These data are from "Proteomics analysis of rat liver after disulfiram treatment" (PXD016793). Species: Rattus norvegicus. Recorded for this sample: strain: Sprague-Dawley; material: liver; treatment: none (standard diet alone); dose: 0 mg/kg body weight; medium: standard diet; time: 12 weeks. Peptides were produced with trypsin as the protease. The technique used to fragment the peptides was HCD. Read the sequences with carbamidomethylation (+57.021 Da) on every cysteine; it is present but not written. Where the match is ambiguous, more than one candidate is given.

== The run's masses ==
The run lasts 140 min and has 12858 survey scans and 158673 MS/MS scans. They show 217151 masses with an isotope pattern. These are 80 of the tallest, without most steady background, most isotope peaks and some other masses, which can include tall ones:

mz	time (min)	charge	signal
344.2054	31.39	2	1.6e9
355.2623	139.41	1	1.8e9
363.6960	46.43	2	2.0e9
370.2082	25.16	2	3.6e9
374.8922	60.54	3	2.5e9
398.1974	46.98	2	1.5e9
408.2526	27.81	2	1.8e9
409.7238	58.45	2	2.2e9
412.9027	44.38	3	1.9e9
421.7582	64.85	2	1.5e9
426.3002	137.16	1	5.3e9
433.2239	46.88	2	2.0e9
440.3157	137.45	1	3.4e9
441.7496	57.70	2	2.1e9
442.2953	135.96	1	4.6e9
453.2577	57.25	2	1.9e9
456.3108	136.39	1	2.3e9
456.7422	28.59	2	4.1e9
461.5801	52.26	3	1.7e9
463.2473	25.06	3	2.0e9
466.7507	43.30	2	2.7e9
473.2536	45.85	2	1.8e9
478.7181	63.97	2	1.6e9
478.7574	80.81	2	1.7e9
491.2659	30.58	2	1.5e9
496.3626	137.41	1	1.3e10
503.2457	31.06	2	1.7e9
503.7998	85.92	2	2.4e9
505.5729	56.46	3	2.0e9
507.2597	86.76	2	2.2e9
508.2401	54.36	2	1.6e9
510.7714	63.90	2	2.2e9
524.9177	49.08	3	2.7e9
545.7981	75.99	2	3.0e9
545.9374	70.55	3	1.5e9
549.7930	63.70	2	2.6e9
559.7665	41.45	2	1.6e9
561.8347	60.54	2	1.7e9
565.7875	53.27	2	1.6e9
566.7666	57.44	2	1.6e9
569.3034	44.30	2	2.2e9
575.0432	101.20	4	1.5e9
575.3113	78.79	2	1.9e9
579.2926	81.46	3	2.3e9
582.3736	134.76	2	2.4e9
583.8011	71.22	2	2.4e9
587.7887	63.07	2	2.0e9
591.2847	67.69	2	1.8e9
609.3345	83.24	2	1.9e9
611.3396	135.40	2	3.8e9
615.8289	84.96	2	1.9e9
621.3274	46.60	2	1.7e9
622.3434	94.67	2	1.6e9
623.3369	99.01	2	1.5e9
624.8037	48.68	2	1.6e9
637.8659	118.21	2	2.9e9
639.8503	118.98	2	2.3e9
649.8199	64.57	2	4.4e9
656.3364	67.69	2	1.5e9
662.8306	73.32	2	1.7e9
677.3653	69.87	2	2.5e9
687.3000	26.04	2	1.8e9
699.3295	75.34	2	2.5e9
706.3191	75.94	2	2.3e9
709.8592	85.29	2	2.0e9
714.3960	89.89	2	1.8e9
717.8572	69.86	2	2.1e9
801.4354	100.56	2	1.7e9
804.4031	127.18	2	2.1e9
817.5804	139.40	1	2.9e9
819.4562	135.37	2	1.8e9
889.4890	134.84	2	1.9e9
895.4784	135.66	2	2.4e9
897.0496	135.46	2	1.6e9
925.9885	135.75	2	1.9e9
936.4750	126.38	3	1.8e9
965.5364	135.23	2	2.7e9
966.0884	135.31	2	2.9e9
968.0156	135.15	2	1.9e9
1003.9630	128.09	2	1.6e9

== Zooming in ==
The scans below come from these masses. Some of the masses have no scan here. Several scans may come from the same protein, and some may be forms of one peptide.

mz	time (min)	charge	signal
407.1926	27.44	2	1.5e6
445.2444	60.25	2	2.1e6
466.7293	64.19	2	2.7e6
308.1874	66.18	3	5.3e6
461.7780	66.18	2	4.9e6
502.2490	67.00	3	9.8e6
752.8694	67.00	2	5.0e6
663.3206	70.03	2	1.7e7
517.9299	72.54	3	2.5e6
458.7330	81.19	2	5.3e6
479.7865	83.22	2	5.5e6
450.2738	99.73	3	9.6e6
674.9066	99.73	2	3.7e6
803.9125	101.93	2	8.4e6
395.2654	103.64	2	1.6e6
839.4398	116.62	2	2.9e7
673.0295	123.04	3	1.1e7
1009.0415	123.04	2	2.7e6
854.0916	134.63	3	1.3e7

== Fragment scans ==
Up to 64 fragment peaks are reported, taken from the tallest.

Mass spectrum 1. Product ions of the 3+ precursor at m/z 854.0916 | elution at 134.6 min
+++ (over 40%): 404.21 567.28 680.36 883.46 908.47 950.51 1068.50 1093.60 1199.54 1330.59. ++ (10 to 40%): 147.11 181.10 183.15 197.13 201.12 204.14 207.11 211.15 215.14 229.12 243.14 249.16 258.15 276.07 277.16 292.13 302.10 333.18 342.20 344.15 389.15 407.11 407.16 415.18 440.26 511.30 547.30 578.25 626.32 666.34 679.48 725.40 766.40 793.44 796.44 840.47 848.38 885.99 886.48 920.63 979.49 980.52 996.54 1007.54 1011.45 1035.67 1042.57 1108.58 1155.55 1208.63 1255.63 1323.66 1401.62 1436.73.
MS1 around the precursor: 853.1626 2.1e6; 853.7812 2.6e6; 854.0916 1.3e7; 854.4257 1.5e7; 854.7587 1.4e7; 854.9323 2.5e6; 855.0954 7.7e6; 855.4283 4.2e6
Assignments: 147.11 -> y1, 204.14 -> y2, 258.15 -> internal-SAV, 302.10 -> internal-DAD, 342.20 -> internal-ILD, 344.15 -> internal-LDD, 407.16 -> internal-YQD, 440.26 -> y4, 511.30 -> y5, 547.30 -> y11²⁺, 626.32 -> y6, 725.40 -> y7, 766.40 -> y15-H2O²⁺, 796.44 -> y8, 848.38 -> b8, 883.46 -> y9, 996.54 -> y10, 1011.45 -> b9, 1093.60 -> y11, 1208.63 -> y12, 1323.66 -> y13, 1436.73 -> y14
Putative peptide: AAYQDADIYILDDPLSAVDAHVGK
Reliability: 0.99
Source protein: ATP-binding cassette sub-family C member 2 (Abcc2, Q63120)

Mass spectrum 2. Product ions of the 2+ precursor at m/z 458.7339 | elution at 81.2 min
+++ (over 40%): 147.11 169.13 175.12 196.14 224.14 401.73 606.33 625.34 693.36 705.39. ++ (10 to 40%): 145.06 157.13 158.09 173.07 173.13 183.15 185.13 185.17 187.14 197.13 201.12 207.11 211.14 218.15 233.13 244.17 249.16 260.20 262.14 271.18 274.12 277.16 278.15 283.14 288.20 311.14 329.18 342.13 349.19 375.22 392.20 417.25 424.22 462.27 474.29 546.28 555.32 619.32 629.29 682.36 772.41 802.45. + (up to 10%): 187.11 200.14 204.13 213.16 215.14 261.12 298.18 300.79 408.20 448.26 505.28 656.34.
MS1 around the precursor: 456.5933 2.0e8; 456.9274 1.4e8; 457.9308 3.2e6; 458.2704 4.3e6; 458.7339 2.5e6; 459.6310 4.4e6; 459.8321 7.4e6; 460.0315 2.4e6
Assignments: 145.06 -> b2, 147.11 -> y1, 200.14 -> y2-H2O, 201.12 -> y2-NH3, 218.15 -> y2, 274.12 -> b3-H2O, 349.19 -> y3, 462.27 -> y4, 625.34 -> y5, 772.41 -> y6
Putative peptide: GSFYLMAK
Reliability: 0.99
Source protein: ATP-binding cassette sub-family C member 2 (Abcc2, Q63120)
Likely also present: IPVTLNMK (2+), giving 211.14 -> b2, 278.15 -> y2, 392.20 -> y3, 505.28 -> y4, 606.33 -> y5, 705.39 -> y6, 802.45 -> y7

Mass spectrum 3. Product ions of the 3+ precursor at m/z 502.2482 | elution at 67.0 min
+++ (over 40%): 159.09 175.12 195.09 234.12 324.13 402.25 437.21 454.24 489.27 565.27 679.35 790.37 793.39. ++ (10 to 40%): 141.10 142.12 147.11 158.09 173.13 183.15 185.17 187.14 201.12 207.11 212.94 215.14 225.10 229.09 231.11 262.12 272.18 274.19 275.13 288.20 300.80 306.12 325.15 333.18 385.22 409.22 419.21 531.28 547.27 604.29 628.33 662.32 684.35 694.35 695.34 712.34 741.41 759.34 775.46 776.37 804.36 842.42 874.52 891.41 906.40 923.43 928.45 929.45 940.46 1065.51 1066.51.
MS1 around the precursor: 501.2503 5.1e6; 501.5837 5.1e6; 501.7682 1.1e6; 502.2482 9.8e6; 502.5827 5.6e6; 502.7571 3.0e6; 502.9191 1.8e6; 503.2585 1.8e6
Assignments: 158.09 -> y1-NH3, 175.12 -> y1, 195.09 -> b2, 229.09 -> internal-NN, 234.12 -> internal-FN-CO, 262.12 -> internal-FN, 274.19 -> y2, 306.12 -> b3-H2O, 324.13 -> b3, 385.22 -> y3-NH3, 402.25 -> y3, 409.22 -> a4, 419.21 -> b4-H2O, 437.21 -> b4, 547.27 -> b5-H2O, 565.27 -> b5, 662.32 -> y5-NH3, 679.35 -> y5, 712.34 -> b6, 776.37 -> y6-NH3, 793.39 -> y6, 923.43 -> y7-NH3, 940.46 -> y7
Putative peptide: HGEIQFNNYQVR
Reliability: 0.99
Source protein: ATP-binding cassette sub-family C member 2 (Abcc2, Q63120)
Likely also present: LTWDPTSGK (2+), giving 147.11 -> y1, 215.14 -> b2, 489.27 -> y5, 604.29 -> y6, 790.37 -> y7, 891.41 -> y8

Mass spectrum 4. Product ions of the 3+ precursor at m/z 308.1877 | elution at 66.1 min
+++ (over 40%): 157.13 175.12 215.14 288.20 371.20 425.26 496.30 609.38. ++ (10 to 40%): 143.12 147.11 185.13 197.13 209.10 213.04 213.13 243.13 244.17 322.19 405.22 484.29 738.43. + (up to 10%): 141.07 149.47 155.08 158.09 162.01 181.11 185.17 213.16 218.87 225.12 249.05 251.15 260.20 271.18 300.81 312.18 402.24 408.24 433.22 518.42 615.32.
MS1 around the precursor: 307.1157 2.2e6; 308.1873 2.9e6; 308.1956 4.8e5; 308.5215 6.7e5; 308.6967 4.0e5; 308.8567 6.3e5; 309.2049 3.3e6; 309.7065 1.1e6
Assignments: 157.13 -> a2, 158.09 -> y1-NH3, 175.12 -> y1, 181.11 -> internal-AH-CO, 185.13 -> b2, 209.10 -> internal-AH, 213.13 -> y3²⁺, 215.14 -> internal-LE-CO, 225.12 -> internal-LE-H2O, 243.13 -> internal-LE, 251.15 -> internal-HL, 271.18 -> y2-NH3, 288.20 -> y2, 322.19 -> internal-LAH, 408.24 -> y3-NH3, 425.26 -> y3, 496.30 -> y4, 609.38 -> y5, 738.43 -> y6
Putative peptide: ALELAHLR
Reliability: 0.99
Source protein: ATP-binding cassette sub-family C member 2 (Abcc2, Q63120)

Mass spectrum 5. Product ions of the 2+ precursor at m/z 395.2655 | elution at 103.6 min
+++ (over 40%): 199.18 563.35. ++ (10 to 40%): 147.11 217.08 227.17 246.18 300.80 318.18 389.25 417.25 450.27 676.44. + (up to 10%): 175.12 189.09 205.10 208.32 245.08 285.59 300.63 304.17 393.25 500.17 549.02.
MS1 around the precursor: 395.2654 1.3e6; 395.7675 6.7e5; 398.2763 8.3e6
Assignments: 147.11 -> y1, 199.18 -> a2, 205.10 -> internal-GF, 227.17 -> b2, 246.18 -> y2, 304.17 -> internal-GFV, 318.18 -> internal-IGF, 393.25 -> y3, 417.25 -> internal-IGFV, 450.27 -> y4, 563.35 -> y5, 676.44 -> y6
Putative peptide: LLIGFVK
Reliability: 0.99
Source protein: ATP-binding cassette sub-family C member 2 (Abcc2, Q63120)

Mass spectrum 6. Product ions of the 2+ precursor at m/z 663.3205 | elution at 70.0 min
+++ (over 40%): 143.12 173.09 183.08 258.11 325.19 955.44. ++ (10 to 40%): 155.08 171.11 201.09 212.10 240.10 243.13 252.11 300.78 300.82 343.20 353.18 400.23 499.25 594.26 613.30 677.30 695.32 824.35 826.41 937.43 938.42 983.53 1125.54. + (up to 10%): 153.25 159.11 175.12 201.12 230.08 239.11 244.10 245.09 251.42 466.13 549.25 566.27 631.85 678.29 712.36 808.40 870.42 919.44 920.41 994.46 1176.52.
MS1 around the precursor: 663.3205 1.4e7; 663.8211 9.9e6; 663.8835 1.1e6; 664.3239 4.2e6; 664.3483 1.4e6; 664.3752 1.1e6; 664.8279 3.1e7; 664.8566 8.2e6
Assignments: 143.12 -> internal-GI-CO, 171.11 -> internal-GI, 173.09 -> a2, 183.08 -> b2-H2O, 201.09 -> b2, 239.11 -> internal-HT, 240.10 -> b3-H2O, 243.13 -> y2-H2O, 244.10 -> internal-EN, 252.11 -> internal-NH, 258.11 -> b3, 353.18 -> b4-H2O, 499.25 -> y4, 613.30 -> y5, 712.36 -> y6, 808.40 -> y7-H2O, 826.41 -> y7, 937.43 -> y8-H2O, 938.42 -> y8-NH3, 955.44 -> y8, 1125.54 -> y10, 1176.52 -> b11-H2O
Putative peptide: EAGIENVNHTEL
Reliability: 0.99
Source protein: ATP-binding cassette sub-family C member 2 (Abcc2, Q63120)

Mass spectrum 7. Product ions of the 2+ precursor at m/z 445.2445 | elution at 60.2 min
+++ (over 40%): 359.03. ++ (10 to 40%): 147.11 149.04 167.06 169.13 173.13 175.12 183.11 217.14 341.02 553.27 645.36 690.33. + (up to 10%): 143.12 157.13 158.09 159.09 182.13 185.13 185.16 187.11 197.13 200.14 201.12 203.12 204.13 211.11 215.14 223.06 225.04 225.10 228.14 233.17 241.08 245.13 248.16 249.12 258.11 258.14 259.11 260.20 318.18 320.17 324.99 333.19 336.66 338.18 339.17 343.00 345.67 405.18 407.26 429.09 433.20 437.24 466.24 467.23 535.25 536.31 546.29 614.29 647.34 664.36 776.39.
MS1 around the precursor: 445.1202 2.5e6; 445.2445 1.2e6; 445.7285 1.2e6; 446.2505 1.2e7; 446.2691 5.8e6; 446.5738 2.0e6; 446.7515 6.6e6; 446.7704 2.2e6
Assignments: 147.11 -> y1, 187.11 -> y2-NH3, 204.13 -> y2, 217.14 -> a2, 245.13 -> b2, 318.18 -> y3, 433.20 -> y4, 546.29 -> y5, 645.36 -> y6, 776.39 -> y7
Putative peptide: IMVLDNGK
Reliability: 0.99
Source protein: ATP-binding cassette sub-family C member 2 (Abcc2, Q63120)

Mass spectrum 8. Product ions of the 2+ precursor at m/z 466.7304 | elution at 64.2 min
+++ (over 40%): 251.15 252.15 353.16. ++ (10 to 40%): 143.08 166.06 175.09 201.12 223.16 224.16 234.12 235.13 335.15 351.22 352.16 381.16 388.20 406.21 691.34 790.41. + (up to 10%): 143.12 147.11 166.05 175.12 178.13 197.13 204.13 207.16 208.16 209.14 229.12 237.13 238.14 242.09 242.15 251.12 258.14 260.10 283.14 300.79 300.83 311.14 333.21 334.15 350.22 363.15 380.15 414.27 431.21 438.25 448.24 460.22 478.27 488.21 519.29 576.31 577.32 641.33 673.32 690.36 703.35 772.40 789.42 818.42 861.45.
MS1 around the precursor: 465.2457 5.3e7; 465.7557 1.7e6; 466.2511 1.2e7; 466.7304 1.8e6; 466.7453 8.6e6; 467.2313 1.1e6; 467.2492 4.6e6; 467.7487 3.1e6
Against scan 2, this peptide measures about 15.99 Da heavier. Recurring here: scan 2's y1. Moved by the same mass: scan 2's y4 to 478.27, y5 to 641.33.
Assignments: 147.11 -> y1, 201.12 -> y2-NH3, 414.27 -> y4-CH4SO, 478.27 -> y4, 641.33 -> y5
Putative peptide: GSFYLM(+15.99)AK
Reliability: 0.90
Source protein: ATP-binding cassette sub-family C member 2 (Abcc2, Q63120)

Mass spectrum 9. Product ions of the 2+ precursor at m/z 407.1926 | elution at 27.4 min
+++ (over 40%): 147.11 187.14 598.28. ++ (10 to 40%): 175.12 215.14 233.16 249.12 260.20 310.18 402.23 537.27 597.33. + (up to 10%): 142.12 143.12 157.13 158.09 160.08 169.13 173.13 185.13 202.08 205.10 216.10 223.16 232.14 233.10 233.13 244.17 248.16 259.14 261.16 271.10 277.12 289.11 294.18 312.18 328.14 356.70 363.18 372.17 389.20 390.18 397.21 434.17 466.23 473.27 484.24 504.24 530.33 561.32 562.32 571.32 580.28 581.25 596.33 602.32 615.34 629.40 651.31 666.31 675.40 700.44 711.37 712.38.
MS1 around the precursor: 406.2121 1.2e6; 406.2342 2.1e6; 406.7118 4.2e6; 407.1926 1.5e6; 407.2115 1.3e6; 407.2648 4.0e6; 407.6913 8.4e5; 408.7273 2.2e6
Assignments: 147.11 -> y1, 248.16 -> y2, 249.12 -> a2, 277.12 -> b2, 402.23 -> y4-CH4SO, 466.23 -> y4, 473.27 -> y5-CH4SO, 537.27 -> y5, 602.32 -> y6-CH4SO, 666.31 -> y6
Putative peptide: FEAAM(+15.99)TK
Reliability: 0.90
Source protein: ATP-binding cassette sub-family C member 2 (Abcc2, Q63120)

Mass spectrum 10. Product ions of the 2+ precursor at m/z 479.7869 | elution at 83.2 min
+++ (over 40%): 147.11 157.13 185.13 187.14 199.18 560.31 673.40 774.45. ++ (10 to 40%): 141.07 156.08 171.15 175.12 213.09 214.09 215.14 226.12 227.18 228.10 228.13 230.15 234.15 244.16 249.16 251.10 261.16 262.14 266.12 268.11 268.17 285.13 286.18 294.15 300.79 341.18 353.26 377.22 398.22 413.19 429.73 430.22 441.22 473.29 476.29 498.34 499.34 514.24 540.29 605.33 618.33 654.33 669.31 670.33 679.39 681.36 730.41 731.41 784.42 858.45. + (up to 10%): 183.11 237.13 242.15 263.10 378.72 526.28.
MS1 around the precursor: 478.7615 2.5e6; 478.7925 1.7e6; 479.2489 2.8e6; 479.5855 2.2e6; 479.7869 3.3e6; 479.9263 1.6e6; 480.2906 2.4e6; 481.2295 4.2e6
Assignments: 157.13 -> a2, 175.12 -> y1, 185.13 -> b2, 268.17 -> b3-H2O, 286.18 -> b3, 378.72 -> y7-H2O²⁺, 473.29 -> y4, 560.31 -> y5, 673.40 -> y6, 774.45 -> y7
Putative peptide: ALTLSNLAR
Reliability: 0.99
Source protein: ATP-binding cassette sub-family C member 2 (Abcc2, Q63120)
Likely also present: IFHQQLEVFM(+15.99)K (3+), giving 147.11 -> y1, 294.15 -> y2, 398.22 -> b3, 441.22 -> y3, 526.28 -> b4, 540.29 -> y4

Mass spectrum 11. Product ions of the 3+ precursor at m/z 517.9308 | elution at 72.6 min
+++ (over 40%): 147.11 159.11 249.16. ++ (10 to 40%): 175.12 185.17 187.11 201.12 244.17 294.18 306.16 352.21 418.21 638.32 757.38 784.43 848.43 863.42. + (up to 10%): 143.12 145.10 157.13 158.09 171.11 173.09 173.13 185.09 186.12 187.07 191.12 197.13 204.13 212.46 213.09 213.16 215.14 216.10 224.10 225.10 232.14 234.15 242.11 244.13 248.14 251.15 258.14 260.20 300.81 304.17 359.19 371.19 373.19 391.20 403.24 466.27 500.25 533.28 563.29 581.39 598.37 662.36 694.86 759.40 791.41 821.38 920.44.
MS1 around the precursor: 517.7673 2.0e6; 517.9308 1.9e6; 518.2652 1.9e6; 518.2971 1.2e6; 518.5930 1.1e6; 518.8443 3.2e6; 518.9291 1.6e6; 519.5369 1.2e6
Assignments: 158.09 -> y1-NH3, 175.12 -> y1, 249.16 -> a2, 352.21 -> y6²⁺, 373.19 -> b4-H2O, 391.20 -> b4, 466.27 -> y8²⁺, 638.32 -> y12²⁺, 694.86 -> y13²⁺
Putative peptide: YLGGDDLDTSAIRR
Reliability: 0.90
Source protein: ATP-binding cassette sub-family C member 2 (Abcc2, Q63120)

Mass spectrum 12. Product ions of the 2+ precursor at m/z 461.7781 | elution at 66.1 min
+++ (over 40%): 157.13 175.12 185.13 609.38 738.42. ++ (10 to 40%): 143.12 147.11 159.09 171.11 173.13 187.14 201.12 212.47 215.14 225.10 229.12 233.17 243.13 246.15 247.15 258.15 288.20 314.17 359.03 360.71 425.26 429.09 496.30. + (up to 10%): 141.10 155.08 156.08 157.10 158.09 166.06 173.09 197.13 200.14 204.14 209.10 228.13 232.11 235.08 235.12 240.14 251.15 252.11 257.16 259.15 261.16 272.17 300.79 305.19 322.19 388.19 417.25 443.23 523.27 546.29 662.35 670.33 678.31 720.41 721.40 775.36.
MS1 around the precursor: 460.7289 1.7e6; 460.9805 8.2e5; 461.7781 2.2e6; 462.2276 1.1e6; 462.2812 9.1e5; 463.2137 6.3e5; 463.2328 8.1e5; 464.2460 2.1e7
The same neutral mass as scan 4, at another charge and at about the same time. The peaks in common include that scan's b2, y1, y2, y3, y4, y5 and y6.
Assignments: 157.13 -> a2, 158.09 -> y1-NH3, 175.12 -> y1, 185.13 -> b2, 209.10 -> internal-AH, 215.14 -> internal-LE-CO, 240.14 -> y4-NH3²⁺, 243.13 -> internal-LE, 251.15 -> internal-HL, 288.20 -> y2, 305.19 -> y5²⁺, 314.17 -> b3, 322.19 -> internal-LAH, 360.71 -> y6-H2O²⁺, 417.25 -> y7-H2O²⁺, 425.26 -> y3, 496.30 -> y4, 609.38 -> y5, 720.41 -> y6-H2O, 721.40 -> y6-NH3, 738.42 -> y6
Putative peptide: ALELAHLR
Reliability: 0.99
Source protein: ATP-binding cassette sub-family C member 2 (Abcc2, Q63120)

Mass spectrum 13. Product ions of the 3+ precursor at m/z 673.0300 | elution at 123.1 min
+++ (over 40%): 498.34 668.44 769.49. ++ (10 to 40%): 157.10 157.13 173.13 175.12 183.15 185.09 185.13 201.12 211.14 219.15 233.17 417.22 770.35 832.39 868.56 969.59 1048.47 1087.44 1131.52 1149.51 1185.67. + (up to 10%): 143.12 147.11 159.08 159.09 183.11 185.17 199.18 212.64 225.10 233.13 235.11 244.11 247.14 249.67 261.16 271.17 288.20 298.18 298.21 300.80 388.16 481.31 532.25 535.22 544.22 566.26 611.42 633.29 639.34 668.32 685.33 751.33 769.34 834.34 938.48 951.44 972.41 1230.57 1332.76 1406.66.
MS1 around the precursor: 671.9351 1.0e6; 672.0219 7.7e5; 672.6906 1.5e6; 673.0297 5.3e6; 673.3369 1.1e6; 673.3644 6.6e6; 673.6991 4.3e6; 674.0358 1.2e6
Assignments: 157.10 -> a2, 159.08 -> internal-TG, 173.13 -> internal-TV-CO, 175.12 -> y1, 183.11 -> internal-TV-H2O, 183.15 -> internal-PI-CO, 185.09 -> b2, 201.12 -> internal-TV, 211.14 -> internal-PI, 225.10 -> internal-SH, 235.11 -> internal-FS, 249.67 -> y4²⁺, 271.17 -> y2-NH3, 288.20 -> y2, 298.18 -> b3, 388.16 -> internal-YSH, 481.31 -> y4-NH3, 498.34 -> y4, 566.26 -> b10-H2O²⁺, 611.42 -> y5, 668.44 -> y6, 685.33 -> b6, 769.49 -> y7, 832.39 -> b7, 868.56 -> y8, 969.59 -> y9, 1048.47 -> b9, 1131.52 -> b10-H2O, 1149.51 -> b10, 1185.67 -> y11, 1230.57 -> b11-H2O, 1332.76 -> y12, 1406.66 -> b13
Putative peptide: SPIYSHFSETVTGLPIIR
Reliability: 0.99
Source protein: ATP-binding cassette sub-family C member 2 (Abcc2, Q63120)

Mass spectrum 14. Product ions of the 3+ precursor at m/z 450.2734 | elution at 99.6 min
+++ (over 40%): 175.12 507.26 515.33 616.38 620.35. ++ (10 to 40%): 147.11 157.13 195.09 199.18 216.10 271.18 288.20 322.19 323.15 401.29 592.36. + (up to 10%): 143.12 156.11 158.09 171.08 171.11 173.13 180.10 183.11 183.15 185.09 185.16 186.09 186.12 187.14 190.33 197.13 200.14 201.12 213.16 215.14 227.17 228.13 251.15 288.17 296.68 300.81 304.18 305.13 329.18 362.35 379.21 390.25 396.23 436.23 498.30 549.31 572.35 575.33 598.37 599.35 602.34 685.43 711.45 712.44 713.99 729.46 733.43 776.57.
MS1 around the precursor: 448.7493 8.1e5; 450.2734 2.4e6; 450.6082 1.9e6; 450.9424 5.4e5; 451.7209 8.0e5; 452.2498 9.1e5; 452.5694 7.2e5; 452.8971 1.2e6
Assignments: 157.13 -> a2, 158.09 -> y1-NH3, 175.12 -> y1, 186.09 -> internal-GQ, 187.14 -> internal-LT-CO, 195.09 -> internal-HG, 197.13 -> internal-LT-H2O, 199.18 -> internal-LL-CO, 200.14 -> internal-NI-CO, 215.14 -> internal-LT, 216.10 -> internal-TN, 227.17 -> internal-LL, 228.13 -> internal-NI, 251.15 -> internal-LH, 271.18 -> y2-NH3, 288.20 -> y2, 304.18 -> b3-H2O, 322.19 -> b3, 323.15 -> internal-HGQ, 329.18 -> internal-LTN, 379.21 -> b4, 401.29 -> y3, 436.23 -> internal-LHGQ, 498.30 -> y4-NH3, 507.26 -> b5, 515.33 -> y4, 592.36 -> a6, 598.37 -> y5-H2O, 599.35 -> y5-NH3, 602.34 -> b6-H2O, 616.38 -> y5, 620.35 -> b6, 711.45 -> y6-H2O, 712.44 -> y6-NH3, 729.46 -> y6, 733.43 -> b7
Putative peptide: ALHGQLLTNILR
Reliability: 0.99
Source protein: ATP-binding cassette sub-family C member 2 (Abcc2, Q63120)

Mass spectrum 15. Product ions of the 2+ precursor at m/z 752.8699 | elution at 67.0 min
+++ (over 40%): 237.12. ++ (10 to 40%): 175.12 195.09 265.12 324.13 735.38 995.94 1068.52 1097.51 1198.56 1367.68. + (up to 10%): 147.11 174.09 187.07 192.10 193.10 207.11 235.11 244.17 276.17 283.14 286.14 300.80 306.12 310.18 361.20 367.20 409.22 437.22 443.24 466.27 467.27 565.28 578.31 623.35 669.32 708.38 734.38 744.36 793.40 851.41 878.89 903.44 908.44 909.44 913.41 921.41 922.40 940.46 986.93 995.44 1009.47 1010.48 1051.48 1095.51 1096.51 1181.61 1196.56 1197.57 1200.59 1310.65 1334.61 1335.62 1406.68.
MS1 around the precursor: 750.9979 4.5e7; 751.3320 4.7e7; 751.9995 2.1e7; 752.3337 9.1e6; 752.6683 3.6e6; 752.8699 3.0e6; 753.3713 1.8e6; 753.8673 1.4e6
Same neutral mass as scan 3, at another charge and at about the same time. Shared peaks include that scan's b2, b3, b4, b5, y1, y6 and y7.
Assignments: 175.12 -> y1, 195.09 -> b2, 306.12 -> b3-H2O, 324.13 -> b3, 409.22 -> a4, 437.22 -> b4, 565.28 -> b5, 744.36 -> parent-NH3²⁺, 793.40 -> y6, 922.40 -> b8-H2O, 940.46 -> y7, 1051.48 -> y8-NH3, 1068.52 -> y8, 1181.61 -> y9, 1310.65 -> y10, 1367.68 -> y11
Putative peptide: HGEIQFNNYQVR
Reliability: 0.99
Source protein: ATP-binding cassette sub-family C member 2 (Abcc2, Q63120)

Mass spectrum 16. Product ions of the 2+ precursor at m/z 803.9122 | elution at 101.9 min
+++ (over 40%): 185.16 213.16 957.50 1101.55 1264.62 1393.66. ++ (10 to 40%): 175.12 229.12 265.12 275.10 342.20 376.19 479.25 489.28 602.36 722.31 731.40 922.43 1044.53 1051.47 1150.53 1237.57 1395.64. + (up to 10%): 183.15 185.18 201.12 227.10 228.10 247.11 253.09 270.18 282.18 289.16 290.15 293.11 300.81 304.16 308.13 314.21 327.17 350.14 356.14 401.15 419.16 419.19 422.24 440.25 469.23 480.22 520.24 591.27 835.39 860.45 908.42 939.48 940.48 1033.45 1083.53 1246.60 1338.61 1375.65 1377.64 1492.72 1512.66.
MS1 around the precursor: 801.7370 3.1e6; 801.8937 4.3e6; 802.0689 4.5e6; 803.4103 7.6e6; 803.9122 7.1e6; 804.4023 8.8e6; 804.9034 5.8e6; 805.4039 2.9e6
Assignments: 175.12 -> y1, 185.16 -> a2, 201.12 -> internal-LS, 213.16 -> b2, 227.10 -> internal-PE, 229.12 -> internal-VE, 265.12 -> internal-EY-CO, 275.10 -> internal-EY-H2O, 289.16 -> y2, 293.11 -> internal-EY, 308.13 -> internal-YGS, 314.21 -> a3, 342.20 -> b3, 350.14 -> internal-EYG, 356.14 -> internal-PEE, 376.19 -> y3, 469.23 -> internal-PEEL, 479.25 -> y8²⁺, 489.28 -> y4, 602.36 -> y5, 731.40 -> y6, 860.45 -> y7, 939.48 -> y8-H2O, 940.48 -> y8-NH3, 957.50 -> y8, 1044.53 -> y9, 1083.53 -> y10-H2O, 1101.55 -> y10, 1246.60 -> y11-H2O, 1264.62 -> y11, 1375.65 -> y12-H2O, 1393.66 -> y12, 1492.72 -> y13
Putative peptide: IVEYGSPEELLSNR with an M+1 precursor
Reliability: 0.99
Source protein: ATP-binding cassette sub-family C member 2 (Abcc2, Q63120)

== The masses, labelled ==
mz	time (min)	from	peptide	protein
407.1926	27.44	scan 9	FEAAM(+15.99)TK	Abcc2
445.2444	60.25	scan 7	IMVLDNGK	Abcc2
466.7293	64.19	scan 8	GSFYLM(+15.99)AK	Abcc2
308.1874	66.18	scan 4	ALELAHLR	Abcc2
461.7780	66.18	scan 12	ALELAHLR	Abcc2
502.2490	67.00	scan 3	HGEIQFNNYQVR	Abcc2
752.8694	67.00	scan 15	HGEIQFNNYQVR	Abcc2
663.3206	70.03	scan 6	EAGIENVNHTEL	Abcc2
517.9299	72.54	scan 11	YLGGDDLDTSAIRR	Abcc2
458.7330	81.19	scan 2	GSFYLMAK	Abcc2
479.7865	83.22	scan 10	ALTLSNLAR	Abcc2
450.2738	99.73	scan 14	ALHGQLLTNILR	Abcc2
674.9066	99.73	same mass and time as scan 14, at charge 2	ALHGQLLTNILR	Abcc2
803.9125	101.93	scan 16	IVEYGSPEELLSNR with an M+1 precursor	Abcc2
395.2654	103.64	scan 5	LLIGFVK	Abcc2
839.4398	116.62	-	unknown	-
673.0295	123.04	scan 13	SPIYSHFSETVTGLPIIR	Abcc2
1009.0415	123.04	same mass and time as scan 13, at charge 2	SPIYSHFSETVTGLPIIR	Abcc2
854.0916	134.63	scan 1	AAYQDADIYILDDPLSAVDAHVGK	Abcc2

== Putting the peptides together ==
- Scans 1, 2, 3, 4, 5, 6, 7, 8, 9, 10, 11, 12, 13, 14, 15 and 16: 13 peptides of ATP-binding cassette sub-family C member 2 (Abcc2, Q63120). These scans cover residues 241-247, 341-347, 400-408, 612-625, 770-793, 1051-1062, 1153-1170, 1293-1304, 1405-1412 and 1500-1541 of its 1541 residues.